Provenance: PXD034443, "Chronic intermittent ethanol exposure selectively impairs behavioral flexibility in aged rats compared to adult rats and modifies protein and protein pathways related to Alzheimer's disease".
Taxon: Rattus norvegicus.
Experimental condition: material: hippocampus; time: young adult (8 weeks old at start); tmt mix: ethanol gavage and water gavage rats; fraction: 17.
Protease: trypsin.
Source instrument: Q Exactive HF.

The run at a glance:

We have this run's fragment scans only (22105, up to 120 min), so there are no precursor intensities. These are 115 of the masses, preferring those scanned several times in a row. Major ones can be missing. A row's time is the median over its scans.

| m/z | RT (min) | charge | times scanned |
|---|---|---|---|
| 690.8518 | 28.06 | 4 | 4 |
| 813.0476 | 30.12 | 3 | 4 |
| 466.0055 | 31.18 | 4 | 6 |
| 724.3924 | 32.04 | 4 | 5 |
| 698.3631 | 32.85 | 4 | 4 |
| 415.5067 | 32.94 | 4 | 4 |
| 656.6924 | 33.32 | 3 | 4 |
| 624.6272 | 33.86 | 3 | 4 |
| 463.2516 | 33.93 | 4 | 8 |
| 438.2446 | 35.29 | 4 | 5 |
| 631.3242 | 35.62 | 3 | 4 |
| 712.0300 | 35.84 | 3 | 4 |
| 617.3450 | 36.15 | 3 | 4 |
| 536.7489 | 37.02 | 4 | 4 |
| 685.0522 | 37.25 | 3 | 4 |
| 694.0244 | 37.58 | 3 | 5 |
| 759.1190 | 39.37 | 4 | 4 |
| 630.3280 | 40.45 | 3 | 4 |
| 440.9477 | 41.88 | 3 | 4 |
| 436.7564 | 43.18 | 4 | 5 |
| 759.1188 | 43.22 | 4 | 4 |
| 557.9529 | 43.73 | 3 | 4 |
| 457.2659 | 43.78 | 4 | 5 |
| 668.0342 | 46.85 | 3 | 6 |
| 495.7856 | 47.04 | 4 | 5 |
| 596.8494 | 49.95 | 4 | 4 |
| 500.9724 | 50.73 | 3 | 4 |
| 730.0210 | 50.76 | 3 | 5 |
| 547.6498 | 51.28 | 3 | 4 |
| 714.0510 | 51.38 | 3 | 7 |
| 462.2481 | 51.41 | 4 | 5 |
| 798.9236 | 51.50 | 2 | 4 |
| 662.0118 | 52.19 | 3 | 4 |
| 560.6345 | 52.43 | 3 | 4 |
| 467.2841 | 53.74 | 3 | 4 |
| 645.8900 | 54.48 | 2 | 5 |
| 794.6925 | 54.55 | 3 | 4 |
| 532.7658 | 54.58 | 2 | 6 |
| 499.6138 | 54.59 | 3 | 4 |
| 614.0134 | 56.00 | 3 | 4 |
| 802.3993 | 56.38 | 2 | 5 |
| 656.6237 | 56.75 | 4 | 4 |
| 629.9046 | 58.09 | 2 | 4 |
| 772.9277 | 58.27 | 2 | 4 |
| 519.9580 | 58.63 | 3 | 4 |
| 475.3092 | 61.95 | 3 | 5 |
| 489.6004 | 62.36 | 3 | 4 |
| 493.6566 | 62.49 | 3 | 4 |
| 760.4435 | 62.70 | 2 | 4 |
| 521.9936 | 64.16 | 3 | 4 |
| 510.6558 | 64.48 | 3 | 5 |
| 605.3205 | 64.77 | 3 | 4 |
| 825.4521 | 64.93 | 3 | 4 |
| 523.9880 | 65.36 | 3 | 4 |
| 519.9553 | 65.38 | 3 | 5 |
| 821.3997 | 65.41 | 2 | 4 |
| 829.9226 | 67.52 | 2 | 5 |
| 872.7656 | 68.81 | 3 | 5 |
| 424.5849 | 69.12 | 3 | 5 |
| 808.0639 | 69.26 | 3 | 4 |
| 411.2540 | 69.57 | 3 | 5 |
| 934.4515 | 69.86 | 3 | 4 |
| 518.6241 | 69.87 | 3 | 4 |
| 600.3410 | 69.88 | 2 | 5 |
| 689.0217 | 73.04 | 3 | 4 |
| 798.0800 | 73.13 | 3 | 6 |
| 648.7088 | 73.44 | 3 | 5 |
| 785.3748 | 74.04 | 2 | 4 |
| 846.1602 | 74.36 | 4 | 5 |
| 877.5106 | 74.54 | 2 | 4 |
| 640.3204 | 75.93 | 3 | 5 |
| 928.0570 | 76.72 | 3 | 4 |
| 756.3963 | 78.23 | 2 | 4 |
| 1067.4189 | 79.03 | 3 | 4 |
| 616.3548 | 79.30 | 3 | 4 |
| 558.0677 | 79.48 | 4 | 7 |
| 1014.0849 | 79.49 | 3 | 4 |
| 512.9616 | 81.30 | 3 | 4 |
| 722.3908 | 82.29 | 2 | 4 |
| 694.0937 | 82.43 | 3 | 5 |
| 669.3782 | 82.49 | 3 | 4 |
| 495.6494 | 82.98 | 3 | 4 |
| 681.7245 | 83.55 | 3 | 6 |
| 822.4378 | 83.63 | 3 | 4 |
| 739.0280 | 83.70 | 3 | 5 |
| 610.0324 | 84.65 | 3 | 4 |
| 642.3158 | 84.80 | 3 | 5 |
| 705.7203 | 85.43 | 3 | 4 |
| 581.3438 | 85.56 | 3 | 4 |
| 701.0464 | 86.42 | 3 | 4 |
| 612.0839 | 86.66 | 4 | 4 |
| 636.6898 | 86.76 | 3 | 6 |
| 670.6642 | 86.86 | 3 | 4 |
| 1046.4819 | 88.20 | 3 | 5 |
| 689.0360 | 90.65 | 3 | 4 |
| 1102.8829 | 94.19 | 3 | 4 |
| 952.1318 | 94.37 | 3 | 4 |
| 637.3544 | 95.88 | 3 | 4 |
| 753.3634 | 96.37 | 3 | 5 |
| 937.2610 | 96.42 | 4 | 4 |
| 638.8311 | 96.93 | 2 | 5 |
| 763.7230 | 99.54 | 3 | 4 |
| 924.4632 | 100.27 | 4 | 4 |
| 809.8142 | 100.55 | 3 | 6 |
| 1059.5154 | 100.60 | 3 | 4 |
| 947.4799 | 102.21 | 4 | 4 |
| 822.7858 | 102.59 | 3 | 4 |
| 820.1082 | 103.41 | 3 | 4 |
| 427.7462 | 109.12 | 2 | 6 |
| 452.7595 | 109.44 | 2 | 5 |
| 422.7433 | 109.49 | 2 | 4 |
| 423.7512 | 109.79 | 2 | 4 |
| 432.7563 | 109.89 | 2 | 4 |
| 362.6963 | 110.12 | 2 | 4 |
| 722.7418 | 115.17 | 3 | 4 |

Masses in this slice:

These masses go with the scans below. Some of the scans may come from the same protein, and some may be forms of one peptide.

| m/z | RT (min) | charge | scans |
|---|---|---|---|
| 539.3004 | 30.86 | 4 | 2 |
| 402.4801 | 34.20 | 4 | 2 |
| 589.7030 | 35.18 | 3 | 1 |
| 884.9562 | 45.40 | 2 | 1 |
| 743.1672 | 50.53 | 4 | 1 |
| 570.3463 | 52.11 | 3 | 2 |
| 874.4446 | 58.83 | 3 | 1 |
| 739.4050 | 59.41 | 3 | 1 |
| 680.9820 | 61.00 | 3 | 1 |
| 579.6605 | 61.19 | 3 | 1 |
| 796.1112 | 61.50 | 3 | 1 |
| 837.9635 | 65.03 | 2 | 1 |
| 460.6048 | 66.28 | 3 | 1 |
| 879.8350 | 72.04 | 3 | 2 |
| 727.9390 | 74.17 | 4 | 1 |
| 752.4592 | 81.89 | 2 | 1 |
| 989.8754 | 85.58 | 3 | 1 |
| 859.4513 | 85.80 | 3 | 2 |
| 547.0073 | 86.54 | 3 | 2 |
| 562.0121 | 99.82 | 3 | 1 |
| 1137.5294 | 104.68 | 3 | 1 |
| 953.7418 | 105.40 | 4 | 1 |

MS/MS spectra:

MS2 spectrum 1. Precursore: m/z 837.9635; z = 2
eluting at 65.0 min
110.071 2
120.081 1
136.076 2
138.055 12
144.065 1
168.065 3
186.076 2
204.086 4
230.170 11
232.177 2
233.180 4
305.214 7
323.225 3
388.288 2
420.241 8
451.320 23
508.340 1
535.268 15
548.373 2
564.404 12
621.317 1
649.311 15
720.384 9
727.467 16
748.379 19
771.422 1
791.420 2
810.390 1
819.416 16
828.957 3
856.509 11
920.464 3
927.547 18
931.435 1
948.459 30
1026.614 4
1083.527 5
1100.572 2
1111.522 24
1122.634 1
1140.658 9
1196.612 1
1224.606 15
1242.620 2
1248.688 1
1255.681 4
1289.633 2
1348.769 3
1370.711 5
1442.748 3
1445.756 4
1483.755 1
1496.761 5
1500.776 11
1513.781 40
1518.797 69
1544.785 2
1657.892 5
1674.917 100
Plausible peptides: {"(tmtpro)-DDNVAEYLK(tmtpro)": 0.99}
From: Transmembrane and coiled-coil domain family 2 (Tmcc2, D3ZE26)
Annotation: 451.320 = y1+; 564.404 = y2+; 727.467 = y3+; 856.509 = y4+; 927.547 = y5+; 1026.614 = y6+; 1140.658 = y7+; 1255.681 = y8+; 420.241 = b1+; 535.268 = b2+; 649.311 = b3+; 748.379 = b4+; 819.416 = b5+; 948.459 = b6+; 1111.522 = b7+; 1224.606 = b8+; 931.435 = b6-NH3+; 621.317 = a3+; 720.384 = a4+; 791.420 = a5+; 920.464 = a6+; 1083.527 = a7+; 1196.612 = a8+; 828.957 = precursor-H2O++; 1674.917 = precursor+; 136.076 = Y immonium; 305.214 = tag ion

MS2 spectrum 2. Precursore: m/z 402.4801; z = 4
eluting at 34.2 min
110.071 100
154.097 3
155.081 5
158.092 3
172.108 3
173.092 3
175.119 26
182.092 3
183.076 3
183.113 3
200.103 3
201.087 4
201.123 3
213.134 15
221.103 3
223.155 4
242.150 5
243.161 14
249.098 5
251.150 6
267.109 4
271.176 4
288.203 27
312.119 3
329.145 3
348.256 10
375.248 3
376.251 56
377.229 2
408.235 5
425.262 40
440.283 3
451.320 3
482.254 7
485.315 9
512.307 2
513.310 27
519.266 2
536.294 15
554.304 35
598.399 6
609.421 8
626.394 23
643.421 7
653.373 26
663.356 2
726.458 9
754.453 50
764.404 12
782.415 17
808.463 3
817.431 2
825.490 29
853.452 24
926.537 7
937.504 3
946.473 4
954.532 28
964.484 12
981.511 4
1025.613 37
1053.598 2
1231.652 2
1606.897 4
Plausible peptides: {"(tmtpro)-AHLQAEVEHLR": 0.99}
From: Signal-induced proliferation-associated 1-like protein 1 (Sipa1l1, O35412)
Annotation: 175.119 = y1+; 288.203 = y2+; 425.262 = y3+; 213.134 = y3++; 554.304 = y4+; 653.373 = y5+; 782.415 = y6+; 853.452 = y7+; 981.511 = y8+; 1231.652 = y10+; 376.251 = b1+; 513.310 = b2+; 626.394 = b3+; 754.453 = b4+; 825.490 = b5+; 954.532 = b6+; 1053.598 = b7+; 158.092 = y1-NH3+; 271.176 = y2-NH3+; 408.235 = y3-NH3+; 536.294 = y4-H2O+; 764.404 = y6-H2O+; 964.484 = y8-NH3+; 482.254 = y8-H2O++; 808.463 = b5-NH3+; 937.504 = b6-NH3+; 348.256 = a1+; 485.315 = a2+; 598.399 = a3+; 726.458 = a4+; 926.537 = a6+; 1025.613 = a7+; 1606.897 = precursor+; 172.108 = int(QA-CO); 173.092 = int(AE-CO); 183.076 = int(AE-H2O); 200.103 = int(QA); 201.087 = int(AE); 223.155 = int(HL-CO); 242.150 = int(LQ); 249.098 = int(EH-H2O); 251.150 = int(HL); 267.109 = int(EH); 329.145 = int(QAE); 110.071 = H immonium

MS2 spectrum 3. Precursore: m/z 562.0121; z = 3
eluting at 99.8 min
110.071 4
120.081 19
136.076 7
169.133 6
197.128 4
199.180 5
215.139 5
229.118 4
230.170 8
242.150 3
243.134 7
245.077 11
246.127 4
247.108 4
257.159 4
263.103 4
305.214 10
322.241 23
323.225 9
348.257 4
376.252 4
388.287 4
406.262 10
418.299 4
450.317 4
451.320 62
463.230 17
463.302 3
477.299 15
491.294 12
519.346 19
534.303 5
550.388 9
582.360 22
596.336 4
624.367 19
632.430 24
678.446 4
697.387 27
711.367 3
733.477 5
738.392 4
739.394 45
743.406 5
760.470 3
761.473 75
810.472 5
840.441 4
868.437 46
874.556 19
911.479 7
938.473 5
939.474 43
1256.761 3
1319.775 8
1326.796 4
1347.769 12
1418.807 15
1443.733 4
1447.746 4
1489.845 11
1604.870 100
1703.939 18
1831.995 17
Plausible peptides: {"(tmtpro)-TLLELLDMK(tmtpro)": 0.99}
From: Uridine-cytidine kinase (Uckl1, A0A8I6GA89)
Annotation: 451.320 = y1+; 582.360 = y2+; 697.387 = y3+; 810.472 = y4+; 406.262 = b1+; 519.346 = b2+; 632.430 = b3+; 761.473 = b4+; 874.556 = b5+; 733.477 = a4+; 305.214 = tag ion

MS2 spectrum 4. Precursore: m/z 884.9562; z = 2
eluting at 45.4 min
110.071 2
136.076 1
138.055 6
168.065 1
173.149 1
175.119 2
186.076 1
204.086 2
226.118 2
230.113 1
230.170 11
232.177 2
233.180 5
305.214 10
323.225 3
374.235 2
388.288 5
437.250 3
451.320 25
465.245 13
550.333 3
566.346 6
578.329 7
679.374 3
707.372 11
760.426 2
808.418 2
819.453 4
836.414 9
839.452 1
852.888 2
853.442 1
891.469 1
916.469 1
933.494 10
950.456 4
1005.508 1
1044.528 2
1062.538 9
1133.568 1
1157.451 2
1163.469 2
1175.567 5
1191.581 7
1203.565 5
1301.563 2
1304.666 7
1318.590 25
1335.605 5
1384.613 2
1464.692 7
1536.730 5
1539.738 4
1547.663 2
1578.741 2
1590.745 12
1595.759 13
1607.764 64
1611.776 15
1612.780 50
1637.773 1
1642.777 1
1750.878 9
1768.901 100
Plausible peptides: {"(tmtpro)-C(cam)LEENN(-nh3)GVDK(tmtpro)": 0.35, "(tmtpro)-C(cam)IEENN(-nh3)GVDK(tmtpro)": 0.35}
These differ only by I and L, which have the same mass.
From: Excitatory amino acid transporter 1 (Slc1a3, P24942), if the peptide is right
Annotation, assuming the first: 451.320 = y1+; 566.346 = y2+; 819.453 = y5+; 933.494 = y6+; 1062.538 = y7+; 1191.581 = y8+; 1304.666 = y9+; 465.245 = b1+; 578.329 = b2+; 707.372 = b3+; 836.414 = b4+; 950.456 = b5+; 1203.565 = b8+; 1318.590 = b9+; 916.469 = y6-NH3+; 1044.528 = y7-H2O+; 1301.563 = b9-NH3+; 437.250 = a1+; 550.333 = a2+; 679.374 = a3+; 808.418 = a4+; 1175.567 = a8+; 1768.901 = precursor+; 305.214 = tag ion

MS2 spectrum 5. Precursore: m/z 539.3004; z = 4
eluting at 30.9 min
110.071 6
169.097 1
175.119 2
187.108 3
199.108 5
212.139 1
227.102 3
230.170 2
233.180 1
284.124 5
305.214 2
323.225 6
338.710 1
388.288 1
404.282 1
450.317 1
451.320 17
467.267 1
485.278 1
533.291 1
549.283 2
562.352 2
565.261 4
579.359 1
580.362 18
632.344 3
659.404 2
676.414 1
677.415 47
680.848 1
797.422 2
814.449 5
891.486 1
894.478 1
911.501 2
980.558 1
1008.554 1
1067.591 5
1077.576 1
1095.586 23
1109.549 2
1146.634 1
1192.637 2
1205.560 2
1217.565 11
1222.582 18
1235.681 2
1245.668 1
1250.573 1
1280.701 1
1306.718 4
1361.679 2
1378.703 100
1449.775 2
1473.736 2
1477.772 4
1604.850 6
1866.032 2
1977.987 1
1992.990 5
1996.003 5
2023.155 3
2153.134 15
Plausible peptides: {"(tmtpro)-SHREPPSPADVPEK(tmtpro)": 0.99}
From: Phosphofurin acidic cluster sorting protein 2 (Pacs2, D3ZJG4)
Annotation: 451.320 = y1+; 580.362 = y2+; 677.415 = y3+; 1146.634 = y8+; 814.449 = b4+; 911.501 = b5+; 1008.554 = b6+; 1095.586 = b7+; 1192.637 = b8+; 632.344 = b9++; 1378.703 = b10+; 1477.772 = b11+; 562.352 = y2-H2O+; 659.404 = y3-H2O+; 797.422 = b4-NH3+; 894.478 = b5-NH3+; 1077.576 = b7-H2O+; 1245.668 = b9-H2O+; 1361.679 = b10-NH3+; 680.848 = b10-H2O++; 980.558 = a6+; 1067.591 = a7+; 1449.775 = a11+; 169.097 = int(PA); 199.108 = int(EP-CO); 227.102 = int(EP); 284.124 = int(PAD); 565.261 = int(PPSPAD); 110.071 = H immonium; 305.214 = tag ion

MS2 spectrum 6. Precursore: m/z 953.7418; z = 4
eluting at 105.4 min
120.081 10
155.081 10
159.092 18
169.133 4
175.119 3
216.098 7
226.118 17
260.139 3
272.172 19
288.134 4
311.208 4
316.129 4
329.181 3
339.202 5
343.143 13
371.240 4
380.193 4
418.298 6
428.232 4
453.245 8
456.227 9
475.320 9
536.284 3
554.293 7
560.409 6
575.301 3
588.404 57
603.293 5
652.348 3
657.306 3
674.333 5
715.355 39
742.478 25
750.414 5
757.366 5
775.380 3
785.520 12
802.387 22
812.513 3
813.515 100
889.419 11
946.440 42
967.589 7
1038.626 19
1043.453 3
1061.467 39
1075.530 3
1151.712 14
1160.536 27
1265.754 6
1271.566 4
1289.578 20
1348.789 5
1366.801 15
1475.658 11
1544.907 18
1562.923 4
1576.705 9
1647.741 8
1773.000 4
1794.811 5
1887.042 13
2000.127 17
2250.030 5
Plausible peptides: {"(tmtpro)-LGLPGAPGALNTPVPMNLFATWEVDGSSPSC(cam)VPR": 0.99}
From: Phosphofurin acidic cluster sorting protein 2 (Pacs2, D3ZJG4)
Annotation: 175.119 = y1+; 272.172 = y2+; 371.240 = y3+; 715.355 = y6+; 802.387 = y7+; 889.419 = y8+; 946.440 = y9+; 1061.467 = y10+; 1160.536 = y11+; 1289.578 = y12+; 1475.658 = y13+; 1576.705 = y14+; 1647.741 = y15+; 1794.811 = y16+; 2250.030 = y20+; 418.298 = b1+; 475.320 = b2+; 588.404 = b3+; 742.478 = b5+; 813.515 = b6+; 967.589 = b8+; 1038.626 = b9+; 1151.712 = b10+; 1265.754 = b11+; 1366.801 = b12+; 1562.923 = b14+; 1043.453 = y10-H2O+; 1271.566 = y12-H2O+; 1348.789 = b12-H2O+; 1544.907 = b14-H2O+; 1773.000 = b16-H2O+; 1887.042 = b17-H2O+; 2000.127 = b18-H2O+; 560.409 = a3+; 785.520 = a6+; 155.081 = int(PG); 216.098 = int(NT); 226.118 = int(PGA); 260.139 = int(TW-CO); 288.134 = int(TW); 316.129 = int(WE); 329.181 = int(LNT); 339.202 = int(LPGA); 343.143 = int(PMN); 380.193 = int(PGAPG); 453.245 = int(PGALN); 456.227 = int(PMNL); 554.293 = int(PGALNT); 603.293 = int(PMNLF); 652.348 = int(PVPMNL); 674.333 = int(PMNLFA); 120.081 = F immonium; 159.092 = W immonium

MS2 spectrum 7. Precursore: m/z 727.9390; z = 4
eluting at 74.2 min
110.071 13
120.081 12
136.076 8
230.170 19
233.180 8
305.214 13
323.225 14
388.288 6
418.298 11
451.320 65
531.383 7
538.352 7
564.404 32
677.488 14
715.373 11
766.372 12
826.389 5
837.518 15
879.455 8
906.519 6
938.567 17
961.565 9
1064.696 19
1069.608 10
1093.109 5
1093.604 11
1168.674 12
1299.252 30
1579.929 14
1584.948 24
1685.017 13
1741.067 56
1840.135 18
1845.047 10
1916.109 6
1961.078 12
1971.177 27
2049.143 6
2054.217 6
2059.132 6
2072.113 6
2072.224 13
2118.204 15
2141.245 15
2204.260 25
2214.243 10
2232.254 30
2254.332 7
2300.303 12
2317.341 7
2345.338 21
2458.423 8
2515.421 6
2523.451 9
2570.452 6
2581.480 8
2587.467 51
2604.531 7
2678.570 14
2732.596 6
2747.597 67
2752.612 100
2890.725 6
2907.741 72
Plausible peptides: {"(tmtpro)-LK(tmtpro)VDK(tmtpro)EDVMTC(cam)LIK(tmtpro)": 0.99}
From: 4'-phosphopantetheine phosphatase (Pank4, Q923S8)
Annotation: 451.320 = y1+; 564.404 = y2+; 677.488 = y3+; 837.518 = y4+; 938.567 = y5+; 1069.608 = y6+; 1168.674 = y7+; 1845.047 = y10+; 2059.132 = y12+; 418.298 = b1+; 1064.696 = b4+; 1741.067 = b7+; 1840.135 = b8+; 1971.177 = b9+; 2072.224 = b10+; 2232.254 = b11+; 2345.338 = b12+; 2458.423 = b13+; 2054.217 = b10-H2O+; 2214.243 = b11-H2O+; 2204.260 = a11+; 2317.341 = a12+; 305.214 = tag ion

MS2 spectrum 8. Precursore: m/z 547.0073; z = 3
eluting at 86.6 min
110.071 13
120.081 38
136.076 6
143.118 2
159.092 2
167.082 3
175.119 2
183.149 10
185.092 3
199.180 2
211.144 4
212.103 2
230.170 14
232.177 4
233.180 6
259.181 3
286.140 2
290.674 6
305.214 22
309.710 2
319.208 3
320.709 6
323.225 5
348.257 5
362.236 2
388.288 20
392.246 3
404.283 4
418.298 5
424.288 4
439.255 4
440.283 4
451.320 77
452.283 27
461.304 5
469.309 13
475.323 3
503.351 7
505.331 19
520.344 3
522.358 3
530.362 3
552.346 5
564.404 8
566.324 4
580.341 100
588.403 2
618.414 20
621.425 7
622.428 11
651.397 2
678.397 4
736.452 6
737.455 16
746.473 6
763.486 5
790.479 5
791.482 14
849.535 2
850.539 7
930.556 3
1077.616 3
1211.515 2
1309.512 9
Plausible peptides: {"(tmtpro)-FQPLLDGLK(tmtpro)": 0.99}
From: Protein diaphanous homolog 1 (Diaph1, F1M775)
Annotation: 451.320 = y1+; 564.404 = y2+; 621.425 = y3+; 736.452 = y4+; 849.535 = y5+; 452.283 = b1+; 580.341 = b2+; 790.479 = b4+; 424.288 = a1+; 552.346 = a2+; 183.149 = int(PL-CO); 211.144 = int(PL); 286.140 = int(LDG); 439.255 = int(PLLD); 120.081 = F immonium; 305.214 = tag ion

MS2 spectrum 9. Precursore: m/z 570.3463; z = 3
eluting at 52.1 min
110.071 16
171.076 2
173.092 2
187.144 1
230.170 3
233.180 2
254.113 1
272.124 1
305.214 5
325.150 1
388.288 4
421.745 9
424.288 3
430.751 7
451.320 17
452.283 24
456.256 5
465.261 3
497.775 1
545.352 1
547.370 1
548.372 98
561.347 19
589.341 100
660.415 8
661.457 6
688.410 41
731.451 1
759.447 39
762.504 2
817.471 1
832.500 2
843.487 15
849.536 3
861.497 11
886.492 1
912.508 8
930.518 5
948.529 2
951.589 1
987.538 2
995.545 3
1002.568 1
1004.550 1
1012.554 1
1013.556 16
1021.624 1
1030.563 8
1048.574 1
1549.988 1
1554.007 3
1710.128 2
Plausible peptides: {"(tmtpro)-FHVATSTLPK(tmtpro)": 0.99}
From: G-protein coupled receptor 37-like 1 (Gpr37l1, Q9QYC5)
Annotation: 451.320 = y1+; 548.372 = y2+; 661.457 = y3+; 762.504 = y4+; 849.536 = y5+; 1021.624 = y7+; 452.283 = b1+; 589.341 = b2+; 688.410 = b3+; 759.447 = b4+; 430.751 = b5++; 1048.574 = b7+; 421.745 = b5-H2O++; 465.261 = b6-H2O++; 1030.563 = b7-H2O+; 424.288 = a1+; 561.347 = a2+; 660.415 = a3+; 731.451 = a4+; 173.092 = int(AT); 110.071 = H immonium; 305.214 = tag ion

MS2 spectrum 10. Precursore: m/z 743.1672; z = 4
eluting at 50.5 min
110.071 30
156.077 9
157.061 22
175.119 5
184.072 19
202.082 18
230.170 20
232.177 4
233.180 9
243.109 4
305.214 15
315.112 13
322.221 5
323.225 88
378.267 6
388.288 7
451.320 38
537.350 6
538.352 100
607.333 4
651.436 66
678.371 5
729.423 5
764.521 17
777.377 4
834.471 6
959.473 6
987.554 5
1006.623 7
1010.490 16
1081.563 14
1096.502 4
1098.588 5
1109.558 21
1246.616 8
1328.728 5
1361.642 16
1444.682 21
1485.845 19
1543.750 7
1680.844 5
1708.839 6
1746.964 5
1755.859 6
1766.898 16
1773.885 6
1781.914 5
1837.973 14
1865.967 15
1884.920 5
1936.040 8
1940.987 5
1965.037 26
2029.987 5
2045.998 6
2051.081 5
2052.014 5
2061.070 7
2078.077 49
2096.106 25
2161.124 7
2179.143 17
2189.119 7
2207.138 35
Plausible peptides: not identified

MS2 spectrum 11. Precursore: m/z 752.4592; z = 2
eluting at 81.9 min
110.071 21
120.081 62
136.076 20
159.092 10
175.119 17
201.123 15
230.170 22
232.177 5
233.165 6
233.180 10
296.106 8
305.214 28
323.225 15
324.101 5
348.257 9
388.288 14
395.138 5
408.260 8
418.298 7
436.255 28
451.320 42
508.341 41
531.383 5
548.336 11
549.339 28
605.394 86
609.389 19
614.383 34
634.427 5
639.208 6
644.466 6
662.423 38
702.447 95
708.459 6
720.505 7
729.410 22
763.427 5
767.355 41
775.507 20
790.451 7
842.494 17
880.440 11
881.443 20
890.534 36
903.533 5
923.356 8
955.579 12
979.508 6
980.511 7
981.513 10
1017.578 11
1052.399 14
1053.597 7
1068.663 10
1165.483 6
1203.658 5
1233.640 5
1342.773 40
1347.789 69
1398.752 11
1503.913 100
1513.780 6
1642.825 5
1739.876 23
Plausible peptides: {"(tmtpro)-MLLIDYK(tmtpro)": 0.99}
From: Plexin-A4 (Plxna4, D3ZES7)
Annotation: 451.320 = y1+; 614.383 = y2+; 729.410 = y3+; 842.494 = y4+; 955.579 = y5+; 1068.663 = y6+; 436.255 = b1+; 549.339 = b2+; 662.423 = b3+; 775.507 = b4+; 890.534 = b5+; 1053.597 = b6+; 408.260 = a1+; 634.427 = a3+; 1503.913 = precursor+; 136.076 = Y immonium; 305.214 = tag ion

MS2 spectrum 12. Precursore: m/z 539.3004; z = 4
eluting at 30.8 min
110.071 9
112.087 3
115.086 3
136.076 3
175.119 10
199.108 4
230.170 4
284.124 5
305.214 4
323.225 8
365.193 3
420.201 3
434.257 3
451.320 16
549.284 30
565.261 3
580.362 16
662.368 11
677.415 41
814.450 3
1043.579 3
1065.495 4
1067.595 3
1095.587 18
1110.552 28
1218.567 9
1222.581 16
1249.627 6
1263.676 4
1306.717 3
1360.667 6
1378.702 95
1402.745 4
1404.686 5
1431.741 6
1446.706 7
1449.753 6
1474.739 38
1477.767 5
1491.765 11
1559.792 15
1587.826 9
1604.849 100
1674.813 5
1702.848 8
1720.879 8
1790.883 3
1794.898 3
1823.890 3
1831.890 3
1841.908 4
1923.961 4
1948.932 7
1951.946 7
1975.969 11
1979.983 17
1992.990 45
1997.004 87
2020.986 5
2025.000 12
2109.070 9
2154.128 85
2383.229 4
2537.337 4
Same precursor as scan 5 and at about the same time. Recurring here: scan 5's b4+, b7+, b10+, b11+, y1+, y2+ and y3+.
Plausible peptides: {"(tmtpro)-SHREPPSPADVPEK(tmtpro)": 0.99}
From: Phosphofurin acidic cluster sorting protein 2 (Pacs2, D3ZJG4)
Annotation: 451.320 = y1+; 580.362 = y2+; 677.415 = y3+; 814.450 = b4+; 1095.587 = b7+; 1263.676 = b9+; 1378.702 = b10+; 1477.767 = b11+; 1067.595 = a7+; 284.124 = int(PAD); 565.261 = int(PPSPAD); 110.071 = H immonium; 112.087 = R-NH3 immonium; 305.214 = tag ion

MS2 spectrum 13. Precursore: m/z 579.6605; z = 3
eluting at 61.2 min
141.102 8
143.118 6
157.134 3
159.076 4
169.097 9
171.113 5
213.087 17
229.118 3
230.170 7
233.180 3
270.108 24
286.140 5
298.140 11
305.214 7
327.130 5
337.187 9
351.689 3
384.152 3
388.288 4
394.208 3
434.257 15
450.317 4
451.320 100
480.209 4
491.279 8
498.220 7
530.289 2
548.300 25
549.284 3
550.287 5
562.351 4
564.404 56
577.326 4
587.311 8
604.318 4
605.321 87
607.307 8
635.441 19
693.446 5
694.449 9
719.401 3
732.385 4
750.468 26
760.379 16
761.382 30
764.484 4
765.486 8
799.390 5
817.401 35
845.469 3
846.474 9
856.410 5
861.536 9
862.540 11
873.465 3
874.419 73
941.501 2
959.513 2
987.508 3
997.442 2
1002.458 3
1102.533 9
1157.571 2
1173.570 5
Plausible peptides: {"(tmtpro)-EGGGPDGLDALK(tmtpro)": 0.99}
From: PiggyBac transposable element derived 5 (Pgbd5, D3ZSZ4)
Annotation: 451.320 = y1+; 564.404 = y2+; 635.441 = y3+; 750.468 = y4+; 434.257 = b1+; 491.279 = b2+; 548.300 = b3+; 605.321 = b4+; 817.401 = b6+; 874.419 = b7+; 987.508 = b8+; 1102.533 = b9+; 1173.570 = b10+; 530.289 = b3-H2O+; 587.311 = b4-H2O+; 799.390 = b6-H2O+; 856.410 = b7-H2O+; 577.326 = a4+; 959.513 = a8+; 143.118 = int(GL-CO); 171.113 = int(GL); 213.087 = int(PD); 229.118 = int(LD); 270.108 = int(GPD); 286.140 = int(DGL); 327.130 = int(GGPD); 498.220 = int(PDGLD); 305.214 = tag ion

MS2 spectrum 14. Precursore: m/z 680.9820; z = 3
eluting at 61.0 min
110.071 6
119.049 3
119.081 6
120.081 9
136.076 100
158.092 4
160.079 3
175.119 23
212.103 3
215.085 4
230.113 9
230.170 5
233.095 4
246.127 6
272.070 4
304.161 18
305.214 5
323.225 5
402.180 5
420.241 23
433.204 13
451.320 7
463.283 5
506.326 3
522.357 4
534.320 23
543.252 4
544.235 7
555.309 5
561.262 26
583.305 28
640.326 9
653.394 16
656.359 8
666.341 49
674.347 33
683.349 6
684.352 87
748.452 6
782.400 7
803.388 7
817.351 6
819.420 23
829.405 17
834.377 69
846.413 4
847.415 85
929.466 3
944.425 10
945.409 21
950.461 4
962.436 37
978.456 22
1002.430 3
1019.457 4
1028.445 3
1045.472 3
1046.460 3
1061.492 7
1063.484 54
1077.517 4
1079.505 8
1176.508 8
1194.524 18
Plausible peptides: {"(tmtpro)-DYTYMTQC(cam)LQEER": 0.99}
From: Transmembrane and coiled-coil domain family 2 (Tmcc2, D3ZE26)
Annotation: 175.119 = y1+; 304.161 = y2+; 433.204 = y3+; 561.262 = y4+; 674.347 = y5+; 834.377 = y6+; 962.436 = y7+; 1063.484 = y8+; 1194.524 = y9+; 420.241 = b1+; 583.305 = b2+; 684.352 = b3+; 847.415 = b4+; 978.456 = b5+; 1079.505 = b6+; 158.092 = y1-NH3+; 543.252 = y4-H2O+; 544.235 = y4-NH3+; 817.351 = y6-NH3+; 944.425 = y7-H2O+; 945.409 = y7-NH3+; 1045.472 = y8-H2O+; 1046.460 = y8-NH3+; 1176.508 = y9-H2O+; 666.341 = b3-H2O+; 829.405 = b4-H2O+; 1061.492 = b6-H2O+; 555.309 = a2+; 656.359 = a3+; 819.420 = a4+; 950.461 = a5+; 212.103 = int(TQ-H2O); 215.085 = int(MT-H2O); 230.113 = int(TQ); 233.095 = int(MT); 402.180 = int(QC(cam)L); 136.076 = Y immonium; 305.214 = tag ion

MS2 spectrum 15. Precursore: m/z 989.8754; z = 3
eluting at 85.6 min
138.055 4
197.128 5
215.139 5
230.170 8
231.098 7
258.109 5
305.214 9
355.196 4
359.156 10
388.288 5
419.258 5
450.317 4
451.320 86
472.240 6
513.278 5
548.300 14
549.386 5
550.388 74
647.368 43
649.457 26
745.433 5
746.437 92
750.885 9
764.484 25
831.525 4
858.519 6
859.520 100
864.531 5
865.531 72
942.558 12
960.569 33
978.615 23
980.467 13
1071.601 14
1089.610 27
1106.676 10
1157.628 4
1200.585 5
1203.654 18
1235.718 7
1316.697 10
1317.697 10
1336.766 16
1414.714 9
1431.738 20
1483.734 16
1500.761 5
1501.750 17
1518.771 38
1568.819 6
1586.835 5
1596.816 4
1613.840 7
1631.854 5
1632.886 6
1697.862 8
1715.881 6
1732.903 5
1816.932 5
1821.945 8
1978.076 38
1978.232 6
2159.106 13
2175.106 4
Plausible peptides: {"(tmtpro)-NEVVITENNNSITEQITDVVK(tmtpro)": 0.99}
From: Roundabout guidance receptor 2 (Robo2, A0ABK0LCL0)
Annotation: 451.320 = y1+; 550.388 = y2+; 649.457 = y3+; 764.484 = y4+; 865.531 = y5+; 978.615 = y6+; 1106.676 = y7+; 1235.718 = y8+; 1336.766 = y9+; 419.258 = b1+; 548.300 = b2+; 647.368 = b3+; 746.437 = b4+; 859.520 = b5+; 960.569 = b6+; 1089.610 = b7+; 1203.654 = b8+; 1317.697 = b9+; 1431.738 = b10+; 1518.771 = b11+; 1631.854 = b12+; 1732.903 = b13+; 942.558 = b6-H2O+; 1071.601 = b7-H2O+; 1414.714 = b10-NH3+; 1500.761 = b11-H2O+; 1501.750 = b11-NH3+; 1613.840 = b12-H2O+; 1715.881 = b13-NH3+; 831.525 = a5+; 197.128 = int(IT-H2O); 215.139 = int(IT); 231.098 = int(TE); 258.109 = int(EQ); 359.156 = int(TEQ); 472.240 = int(ITEQ); 305.214 = tag ion

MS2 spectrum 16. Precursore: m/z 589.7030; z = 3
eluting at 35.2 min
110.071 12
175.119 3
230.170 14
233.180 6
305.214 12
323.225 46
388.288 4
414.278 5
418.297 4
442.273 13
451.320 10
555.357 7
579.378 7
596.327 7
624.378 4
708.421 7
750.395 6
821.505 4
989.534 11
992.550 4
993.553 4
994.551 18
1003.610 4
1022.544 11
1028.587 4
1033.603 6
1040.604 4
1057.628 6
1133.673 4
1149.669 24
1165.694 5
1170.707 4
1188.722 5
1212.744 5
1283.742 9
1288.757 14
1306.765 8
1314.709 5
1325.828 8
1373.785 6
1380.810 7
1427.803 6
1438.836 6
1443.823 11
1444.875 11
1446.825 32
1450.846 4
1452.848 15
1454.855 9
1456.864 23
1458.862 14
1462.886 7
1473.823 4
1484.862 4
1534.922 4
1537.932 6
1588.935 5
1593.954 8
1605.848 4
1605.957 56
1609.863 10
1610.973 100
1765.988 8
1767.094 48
Plausible peptides: no confident match

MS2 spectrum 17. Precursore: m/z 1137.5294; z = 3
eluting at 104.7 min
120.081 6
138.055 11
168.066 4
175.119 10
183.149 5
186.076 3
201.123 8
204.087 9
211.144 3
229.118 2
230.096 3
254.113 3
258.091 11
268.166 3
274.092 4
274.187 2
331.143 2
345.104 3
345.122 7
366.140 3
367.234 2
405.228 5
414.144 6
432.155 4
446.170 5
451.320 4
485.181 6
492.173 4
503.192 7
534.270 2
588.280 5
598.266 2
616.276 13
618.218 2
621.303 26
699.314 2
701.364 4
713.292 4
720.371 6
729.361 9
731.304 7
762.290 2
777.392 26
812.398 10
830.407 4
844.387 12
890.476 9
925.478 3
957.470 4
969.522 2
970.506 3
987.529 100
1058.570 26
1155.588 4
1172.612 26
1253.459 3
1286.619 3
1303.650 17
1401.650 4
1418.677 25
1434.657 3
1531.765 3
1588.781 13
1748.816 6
Plausible peptides: {"DIPC(cam)SSALLTIDDNFC(cam)GLDMNAPLGVSEMVR": 0.99}
From: Plexin-A4 (Plxna4, D3ZES7)
Annotation: 175.119 = y1+; 274.187 = y2+; 405.228 = y3+; 534.270 = y4+; 621.303 = y5+; 720.371 = y6+; 777.392 = y7+; 890.476 = y8+; 987.529 = y9+; 1058.570 = y10+; 1172.612 = y11+; 1303.650 = y12+; 1418.677 = y13+; 1531.765 = y14+; 1588.781 = y15+; 1748.816 = y16+; 229.118 = b2+; 731.304 = b7+; 844.387 = b8+; 957.470 = b9+; 1286.619 = b12+; 1401.650 = b13+; 969.522 = y9-H2O+; 970.506 = y9-NH3+; 1155.588 = y11-NH3+; 713.292 = b7-H2O+; 201.123 = a2+; 183.149 = int(IP-CO); 211.144 = int(IP); 230.096 = int(PC(cam)-CO); 258.091 = int(PC(cam)); 268.166 = int(PLG); 331.143 = int(C(cam)GL); 345.104 = int(DDN); 345.122 = int(PC(cam)S); 367.234 = int(PLGV); 432.155 = int(PC(cam)SS); 446.170 = int(C(cam)GLD); 492.173 = int(DDNF); 503.192 = int(PC(cam)SSA); 616.276 = int(PC(cam)SSAL); 120.081 = F immonium

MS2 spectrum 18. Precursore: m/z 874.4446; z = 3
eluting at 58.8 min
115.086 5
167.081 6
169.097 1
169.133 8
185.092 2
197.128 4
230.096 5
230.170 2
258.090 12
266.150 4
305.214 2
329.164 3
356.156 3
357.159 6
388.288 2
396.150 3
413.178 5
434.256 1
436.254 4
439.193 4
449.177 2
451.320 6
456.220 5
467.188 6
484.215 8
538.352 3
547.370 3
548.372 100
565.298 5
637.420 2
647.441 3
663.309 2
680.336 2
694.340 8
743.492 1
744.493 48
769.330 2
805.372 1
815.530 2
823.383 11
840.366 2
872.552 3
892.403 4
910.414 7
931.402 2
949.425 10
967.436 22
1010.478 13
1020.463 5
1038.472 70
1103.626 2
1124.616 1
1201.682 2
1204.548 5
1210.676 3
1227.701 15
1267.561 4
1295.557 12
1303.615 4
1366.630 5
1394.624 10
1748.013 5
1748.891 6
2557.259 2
Plausible peptides: {"(tmtpro)-MEEESGAPC(cam)VPSGNGAPVPK(tmtpro)": 0.99}
From: Heterogeneous nuclear ribonucleoprotein M (Hnrnpm, Q62826)
Annotation: 451.320 = y1+; 548.372 = y2+; 647.441 = y3+; 744.493 = y4+; 815.530 = y5+; 872.552 = y6+; 1227.701 = y10+; 436.254 = b1+; 565.298 = b2+; 694.340 = b3+; 823.383 = b4+; 910.414 = b5+; 967.436 = b6+; 1038.472 = b7+; 1295.557 = b9+; 1394.624 = b10+; 1210.676 = y10-NH3+; 805.372 = b4-H2O+; 892.403 = b5-H2O+; 949.425 = b6-H2O+; 1020.463 = b7-H2O+; 1010.478 = a7+; 1267.561 = a9+; 1366.630 = a10+; 167.081 = int(PS-H2O); 169.097 = int(AP); 169.133 = int(VP-CO); 185.092 = int(PS); 197.128 = int(VP); 230.096 = int(PC(cam)-CO); 258.090 = int(PC(cam)); 356.156 = int(PSGN); 357.159 = int(PC(cam)V); 413.178 = int(PSGNG); 484.215 = int(PSGNGA); 305.214 = tag ion

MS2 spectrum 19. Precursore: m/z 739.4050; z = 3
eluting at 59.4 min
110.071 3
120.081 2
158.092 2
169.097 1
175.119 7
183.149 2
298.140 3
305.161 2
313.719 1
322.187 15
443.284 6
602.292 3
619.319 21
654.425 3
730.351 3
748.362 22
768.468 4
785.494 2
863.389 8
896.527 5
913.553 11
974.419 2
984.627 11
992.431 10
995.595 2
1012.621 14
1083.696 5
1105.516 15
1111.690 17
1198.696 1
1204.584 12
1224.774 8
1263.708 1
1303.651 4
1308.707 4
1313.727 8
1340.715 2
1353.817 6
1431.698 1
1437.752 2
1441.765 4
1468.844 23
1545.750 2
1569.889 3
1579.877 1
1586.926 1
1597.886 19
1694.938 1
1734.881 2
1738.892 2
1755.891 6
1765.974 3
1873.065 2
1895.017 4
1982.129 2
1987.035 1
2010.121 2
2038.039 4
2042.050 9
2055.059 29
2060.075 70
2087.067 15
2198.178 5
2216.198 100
Plausible peptides: {"(tmtpro)-RPINQVVLEDEPAEFR": 0.99}
From: Roundabout guidance receptor 2 (Robo2, A0ABK0LCL0)
Annotation: 175.119 = y1+; 322.187 = y2+; 619.319 = y5+; 748.362 = y6+; 863.389 = y7+; 992.431 = y8+; 1105.516 = y9+; 1204.584 = y10+; 1303.651 = y11+; 1431.698 = y12+; 1545.750 = y13+; 1755.891 = y15+; 785.494 = b4+; 913.553 = b5+; 1012.621 = b6+; 1111.690 = b7+; 1224.774 = b8+; 1353.817 = b9+; 1468.844 = b10+; 1597.886 = b11+; 1694.938 = b12+; 1765.974 = b13+; 1895.017 = b14+; 158.092 = y1-NH3+; 305.161 = y2-NH3+; 602.292 = y5-NH3+; 730.351 = y6-H2O+; 974.419 = y8-H2O+; 654.425 = b3-NH3+; 768.468 = b4-NH3+; 896.527 = b5-NH3+; 995.595 = b6-NH3+; 1579.877 = b11-H2O+; 984.627 = a6+; 1083.696 = a7+; 1569.889 = a11+; 2216.198 = precursor+; 169.097 = int(PA); 298.140 = int(EPA); 120.081 = F immonium

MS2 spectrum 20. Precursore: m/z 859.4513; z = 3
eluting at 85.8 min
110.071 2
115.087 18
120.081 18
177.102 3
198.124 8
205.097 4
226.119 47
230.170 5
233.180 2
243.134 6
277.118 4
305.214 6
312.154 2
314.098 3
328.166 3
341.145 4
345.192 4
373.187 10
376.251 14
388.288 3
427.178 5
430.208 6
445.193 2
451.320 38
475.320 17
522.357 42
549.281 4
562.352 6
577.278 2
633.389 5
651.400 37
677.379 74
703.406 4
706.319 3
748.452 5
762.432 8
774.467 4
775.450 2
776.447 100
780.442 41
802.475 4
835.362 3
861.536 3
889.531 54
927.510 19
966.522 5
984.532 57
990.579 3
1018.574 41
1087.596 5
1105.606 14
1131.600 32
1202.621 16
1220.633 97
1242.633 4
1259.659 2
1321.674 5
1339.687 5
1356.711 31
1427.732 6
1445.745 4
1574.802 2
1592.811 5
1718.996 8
Plausible peptides: {"(tmtpro)-AVSDVLESDPQFGFEEAK(tmtpro)": 0.99}
From: 4'-phosphopantetheine phosphatase (Pank4, Q923S8)
Annotation: 451.320 = y1+; 522.357 = y2+; 651.400 = y3+; 780.442 = y4+; 927.510 = y5+; 984.532 = y6+; 1131.600 = y7+; 1259.659 = y8+; 1356.711 = y9+; 376.251 = b1+; 475.320 = b2+; 562.352 = b3+; 677.379 = b4+; 776.447 = b5+; 889.531 = b6+; 1018.574 = b7+; 1105.606 = b8+; 1220.633 = b9+; 1445.745 = b11+; 1592.811 = b12+; 633.389 = y3-H2O+; 762.432 = y4-H2O+; 966.522 = y6-H2O+; 1242.633 = y8-NH3+; 1339.687 = y9-NH3+; 1087.596 = b8-H2O+; 1202.621 = b9-H2O+; 1427.732 = b11-H2O+; 1574.802 = b12-H2O+; 748.452 = a5+; 861.536 = a6+; 990.579 = a7+; 177.102 = int(FG-CO); 198.124 = int(PQ-CO); 205.097 = int(FG); 226.119 = int(PQ); 243.134 = int(LE); 277.118 = int(FE); 341.145 = int(DPQ); 373.187 = int(PQF); 430.208 = int(PQFG); 445.193 = int(LESD); 577.278 = int(PQFGF); 706.319 = int(PQFGFE); 120.081 = F immonium; 305.214 = tag ion

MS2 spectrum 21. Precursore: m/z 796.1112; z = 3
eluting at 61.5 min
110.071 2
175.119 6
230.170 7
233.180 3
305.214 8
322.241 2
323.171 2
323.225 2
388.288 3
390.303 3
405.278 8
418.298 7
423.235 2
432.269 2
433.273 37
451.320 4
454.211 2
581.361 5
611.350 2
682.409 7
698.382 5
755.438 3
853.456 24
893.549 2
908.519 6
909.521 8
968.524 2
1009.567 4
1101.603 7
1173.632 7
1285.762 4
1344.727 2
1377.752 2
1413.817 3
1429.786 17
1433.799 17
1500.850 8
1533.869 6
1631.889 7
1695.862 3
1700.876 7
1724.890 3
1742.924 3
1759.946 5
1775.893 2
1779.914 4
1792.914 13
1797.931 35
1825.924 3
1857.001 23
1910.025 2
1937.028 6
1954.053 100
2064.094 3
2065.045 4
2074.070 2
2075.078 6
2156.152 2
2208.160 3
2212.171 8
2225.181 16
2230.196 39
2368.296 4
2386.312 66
Plausible peptides: {"(tmtpro)-QPPQMSQK(tmtpro)PSFVTFR": 0.99}
From: Plexin-A4 (Plxna4, D3ZES7)
Annotation: 175.119 = y1+; 423.235 = y3+; 853.456 = y7+; 1285.762 = y8+; 1413.817 = y9+; 1500.850 = y10+; 1631.889 = y11+; 1759.946 = y12+; 1857.001 = y13+; 1954.053 = y14+; 433.273 = b1+; 755.438 = b4+; 1533.869 = b8+; 1742.924 = y12-NH3+; 1937.028 = y14-NH3+; 968.524 = y14-H2O++; 405.278 = a1+; 2386.312 = precursor+; 323.171 = int(PPQ); 454.211 = int(PPQM); 305.214 = tag ion

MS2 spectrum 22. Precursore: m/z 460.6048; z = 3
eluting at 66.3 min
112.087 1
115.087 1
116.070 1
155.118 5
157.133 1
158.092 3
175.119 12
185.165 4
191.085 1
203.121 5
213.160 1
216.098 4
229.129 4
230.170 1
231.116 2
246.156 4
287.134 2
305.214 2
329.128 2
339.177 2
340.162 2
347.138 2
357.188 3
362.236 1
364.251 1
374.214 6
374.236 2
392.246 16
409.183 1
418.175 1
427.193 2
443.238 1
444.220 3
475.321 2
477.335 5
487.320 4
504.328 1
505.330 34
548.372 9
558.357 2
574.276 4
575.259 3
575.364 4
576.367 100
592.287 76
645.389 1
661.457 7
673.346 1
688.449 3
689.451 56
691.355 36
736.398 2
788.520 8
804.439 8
Plausible peptides: {"(tmtpro)-SLALVMSQAR": 0.99}
From: PiggyBac transposable element derived 5 (Pgbd5, D3ZSZ4)
Annotation: 175.119 = y1+; 246.156 = y2+; 374.214 = y3+; 592.287 = y5+; 691.355 = y6+; 804.439 = y7+; 392.246 = b1+; 505.330 = b2+; 576.367 = b3+; 689.451 = b4+; 788.520 = b5+; 158.092 = y1-NH3+; 229.129 = y2-NH3+; 357.188 = y3-NH3+; 443.238 = y4-H2O+; 444.220 = y4-NH3+; 574.276 = y5-H2O+; 575.259 = y5-NH3+; 673.346 = y6-H2O+; 487.320 = b2-H2O+; 558.357 = b3-H2O+; 364.251 = a1+; 477.335 = a2+; 548.372 = a3+; 661.457 = a4+; 185.165 = int(LV-CO); 203.121 = int(VM-CO); 213.160 = int(LV); 216.098 = int(SQ); 231.116 = int(VM); 287.134 = int(SQA); 329.128 = int(MSQ-H2O); 347.138 = int(MSQ); 418.175 = int(MSQA); 112.087 = R-NH3 immonium; 305.214 = tag ion

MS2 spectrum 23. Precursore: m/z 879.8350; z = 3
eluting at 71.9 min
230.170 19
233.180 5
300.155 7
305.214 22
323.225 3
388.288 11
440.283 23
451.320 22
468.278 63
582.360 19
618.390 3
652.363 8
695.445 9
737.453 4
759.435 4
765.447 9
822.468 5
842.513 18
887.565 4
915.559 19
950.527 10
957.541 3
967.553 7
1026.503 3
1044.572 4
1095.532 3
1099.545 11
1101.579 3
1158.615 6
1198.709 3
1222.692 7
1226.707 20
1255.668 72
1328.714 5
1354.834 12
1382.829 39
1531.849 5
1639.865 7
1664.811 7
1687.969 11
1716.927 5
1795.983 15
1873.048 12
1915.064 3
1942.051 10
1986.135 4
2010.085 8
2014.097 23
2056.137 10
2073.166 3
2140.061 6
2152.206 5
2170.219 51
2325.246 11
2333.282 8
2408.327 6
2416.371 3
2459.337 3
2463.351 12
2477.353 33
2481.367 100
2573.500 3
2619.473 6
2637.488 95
Plausible peptides: {"(tmtpro)-YPSLGQK(tmtpro)PGGSDFLMK(tmtpro)": 0.99}
From: Alpha-endosulfine (Ensa, P60841)
Annotation: 451.320 = y1+; 582.360 = y2+; 695.445 = y3+; 842.513 = y4+; 957.541 = y5+; 1044.572 = y6+; 1158.615 = y8+; 1255.668 = y9+; 1687.969 = y10+; 1873.048 = y12+; 1986.135 = y13+; 2073.166 = y14+; 2170.219 = y15+; 468.278 = b1+; 652.363 = b3+; 765.447 = b4+; 822.468 = b5+; 950.527 = b6+; 1382.829 = b7+; 1795.983 = b12+; 2056.137 = b14+; 2152.206 = y15-H2O+; 440.283 = a1+; 737.453 = a4+; 1354.834 = a7+; 2637.488 = precursor+; 618.390 = int(GQK(tmtpro)); 915.559 = int(PSLGQK(tmtpro)); 305.214 = tag ion

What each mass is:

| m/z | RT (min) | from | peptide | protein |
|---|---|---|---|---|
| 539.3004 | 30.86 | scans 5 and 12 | (tmtpro)-SHREPPSPADVPEK(tmtpro) | Pacs2 |
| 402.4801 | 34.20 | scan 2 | (tmtpro)-AHLQAEVEHLR | Sipa1l1 |
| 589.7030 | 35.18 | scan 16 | unlabelled | - |
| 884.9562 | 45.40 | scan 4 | (tmtpro)-C(cam)LEENN(-nh3)GVDK(tmtpro) (only a guess) | Slc1a3, if the peptide is right |
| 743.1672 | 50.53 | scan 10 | unlabelled | - |
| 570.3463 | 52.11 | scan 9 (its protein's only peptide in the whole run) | (tmtpro)-FHVATSTLPK(tmtpro) | Gpr37l1 (rests on one peptide) |
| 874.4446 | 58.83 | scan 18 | (tmtpro)-MEEESGAPC(cam)VPSGNGAPVPK(tmtpro) | Hnrnpm |
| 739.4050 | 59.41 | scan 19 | (tmtpro)-RPINQVVLEDEPAEFR | Robo2 |
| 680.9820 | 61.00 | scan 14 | (tmtpro)-DYTYMTQC(cam)LQEER | Tmcc2 |
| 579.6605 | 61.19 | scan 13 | (tmtpro)-EGGGPDGLDALK(tmtpro) | Pgbd5 |
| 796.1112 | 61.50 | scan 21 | (tmtpro)-QPPQMSQK(tmtpro)PSFVTFR | Plxna4 |
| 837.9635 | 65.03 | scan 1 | (tmtpro)-DDNVAEYLK(tmtpro) | Tmcc2 |
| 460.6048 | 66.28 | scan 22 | (tmtpro)-SLALVMSQAR | Pgbd5 |
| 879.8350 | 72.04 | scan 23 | (tmtpro)-YPSLGQK(tmtpro)PGGSDFLMK(tmtpro) | Ensa |
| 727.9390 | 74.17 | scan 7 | (tmtpro)-LK(tmtpro)VDK(tmtpro)EDVMTC(cam)LIK(tmtpro) | Pank4 |
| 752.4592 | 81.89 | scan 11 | (tmtpro)-MLLIDYK(tmtpro) | Plxna4 |
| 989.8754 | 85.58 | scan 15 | (tmtpro)-NEVVITENNNSITEQITDVVK(tmtpro) | Robo2 |
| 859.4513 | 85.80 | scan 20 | (tmtpro)-AVSDVLESDPQFGFEEAK(tmtpro) | Pank4 |
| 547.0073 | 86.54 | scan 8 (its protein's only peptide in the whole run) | (tmtpro)-FQPLLDGLK(tmtpro) | Diaph1 (rests on one peptide) |
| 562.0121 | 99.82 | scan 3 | (tmtpro)-TLLELLDMK(tmtpro) | Uckl1 |
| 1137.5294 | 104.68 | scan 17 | DIPC(cam)SSALLTIDDNFC(cam)GLDMNAPLGVSEMVR | Plxna4 |
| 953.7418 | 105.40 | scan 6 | (tmtpro)-LGLPGAPGALNTPVPMNLFATWEVDGSSPSC(cam)VPR | Pacs2 |

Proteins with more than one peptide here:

- Scans 1 and 14: 2 peptides of Transmembrane and coiled-coil domain family 2 (Tmcc2, D3ZE26). These scans cover residues 308-316 and 544-556 of its 706 residues.
- Scans 5, 6 and 12: 2 peptides of Phosphofurin acidic cluster sorting protein 2 (Pacs2, D3ZJG4). These scans cover residues 7-40 and 343-356 of its 902 residues.
- Scans 7 and 20: 2 peptides of 4'-phosphopantetheine phosphatase (Pank4, Q923S8). These scans cover residues 140-153 and 573-590 of its 773 residues.
- Scans 11, 17 and 21: 3 peptides of Plexin-A4 (Plxna4, D3ZES7). These scans cover residues 29-43, 116-122 and 389-419 of its 1893 residues.
- Scans 13 and 22: 2 peptides of PiggyBac transposable element derived 5 (Pgbd5, D3ZSZ4). These scans cover residues 197-206 and 304-315 of its 523 residues.
- Scans 15 and 19: 2 peptides of Roundabout guidance receptor 2 (Robo2, A0ABK0LCL0). These scans cover residues 230-245 and 837-857 of its 1554 residues.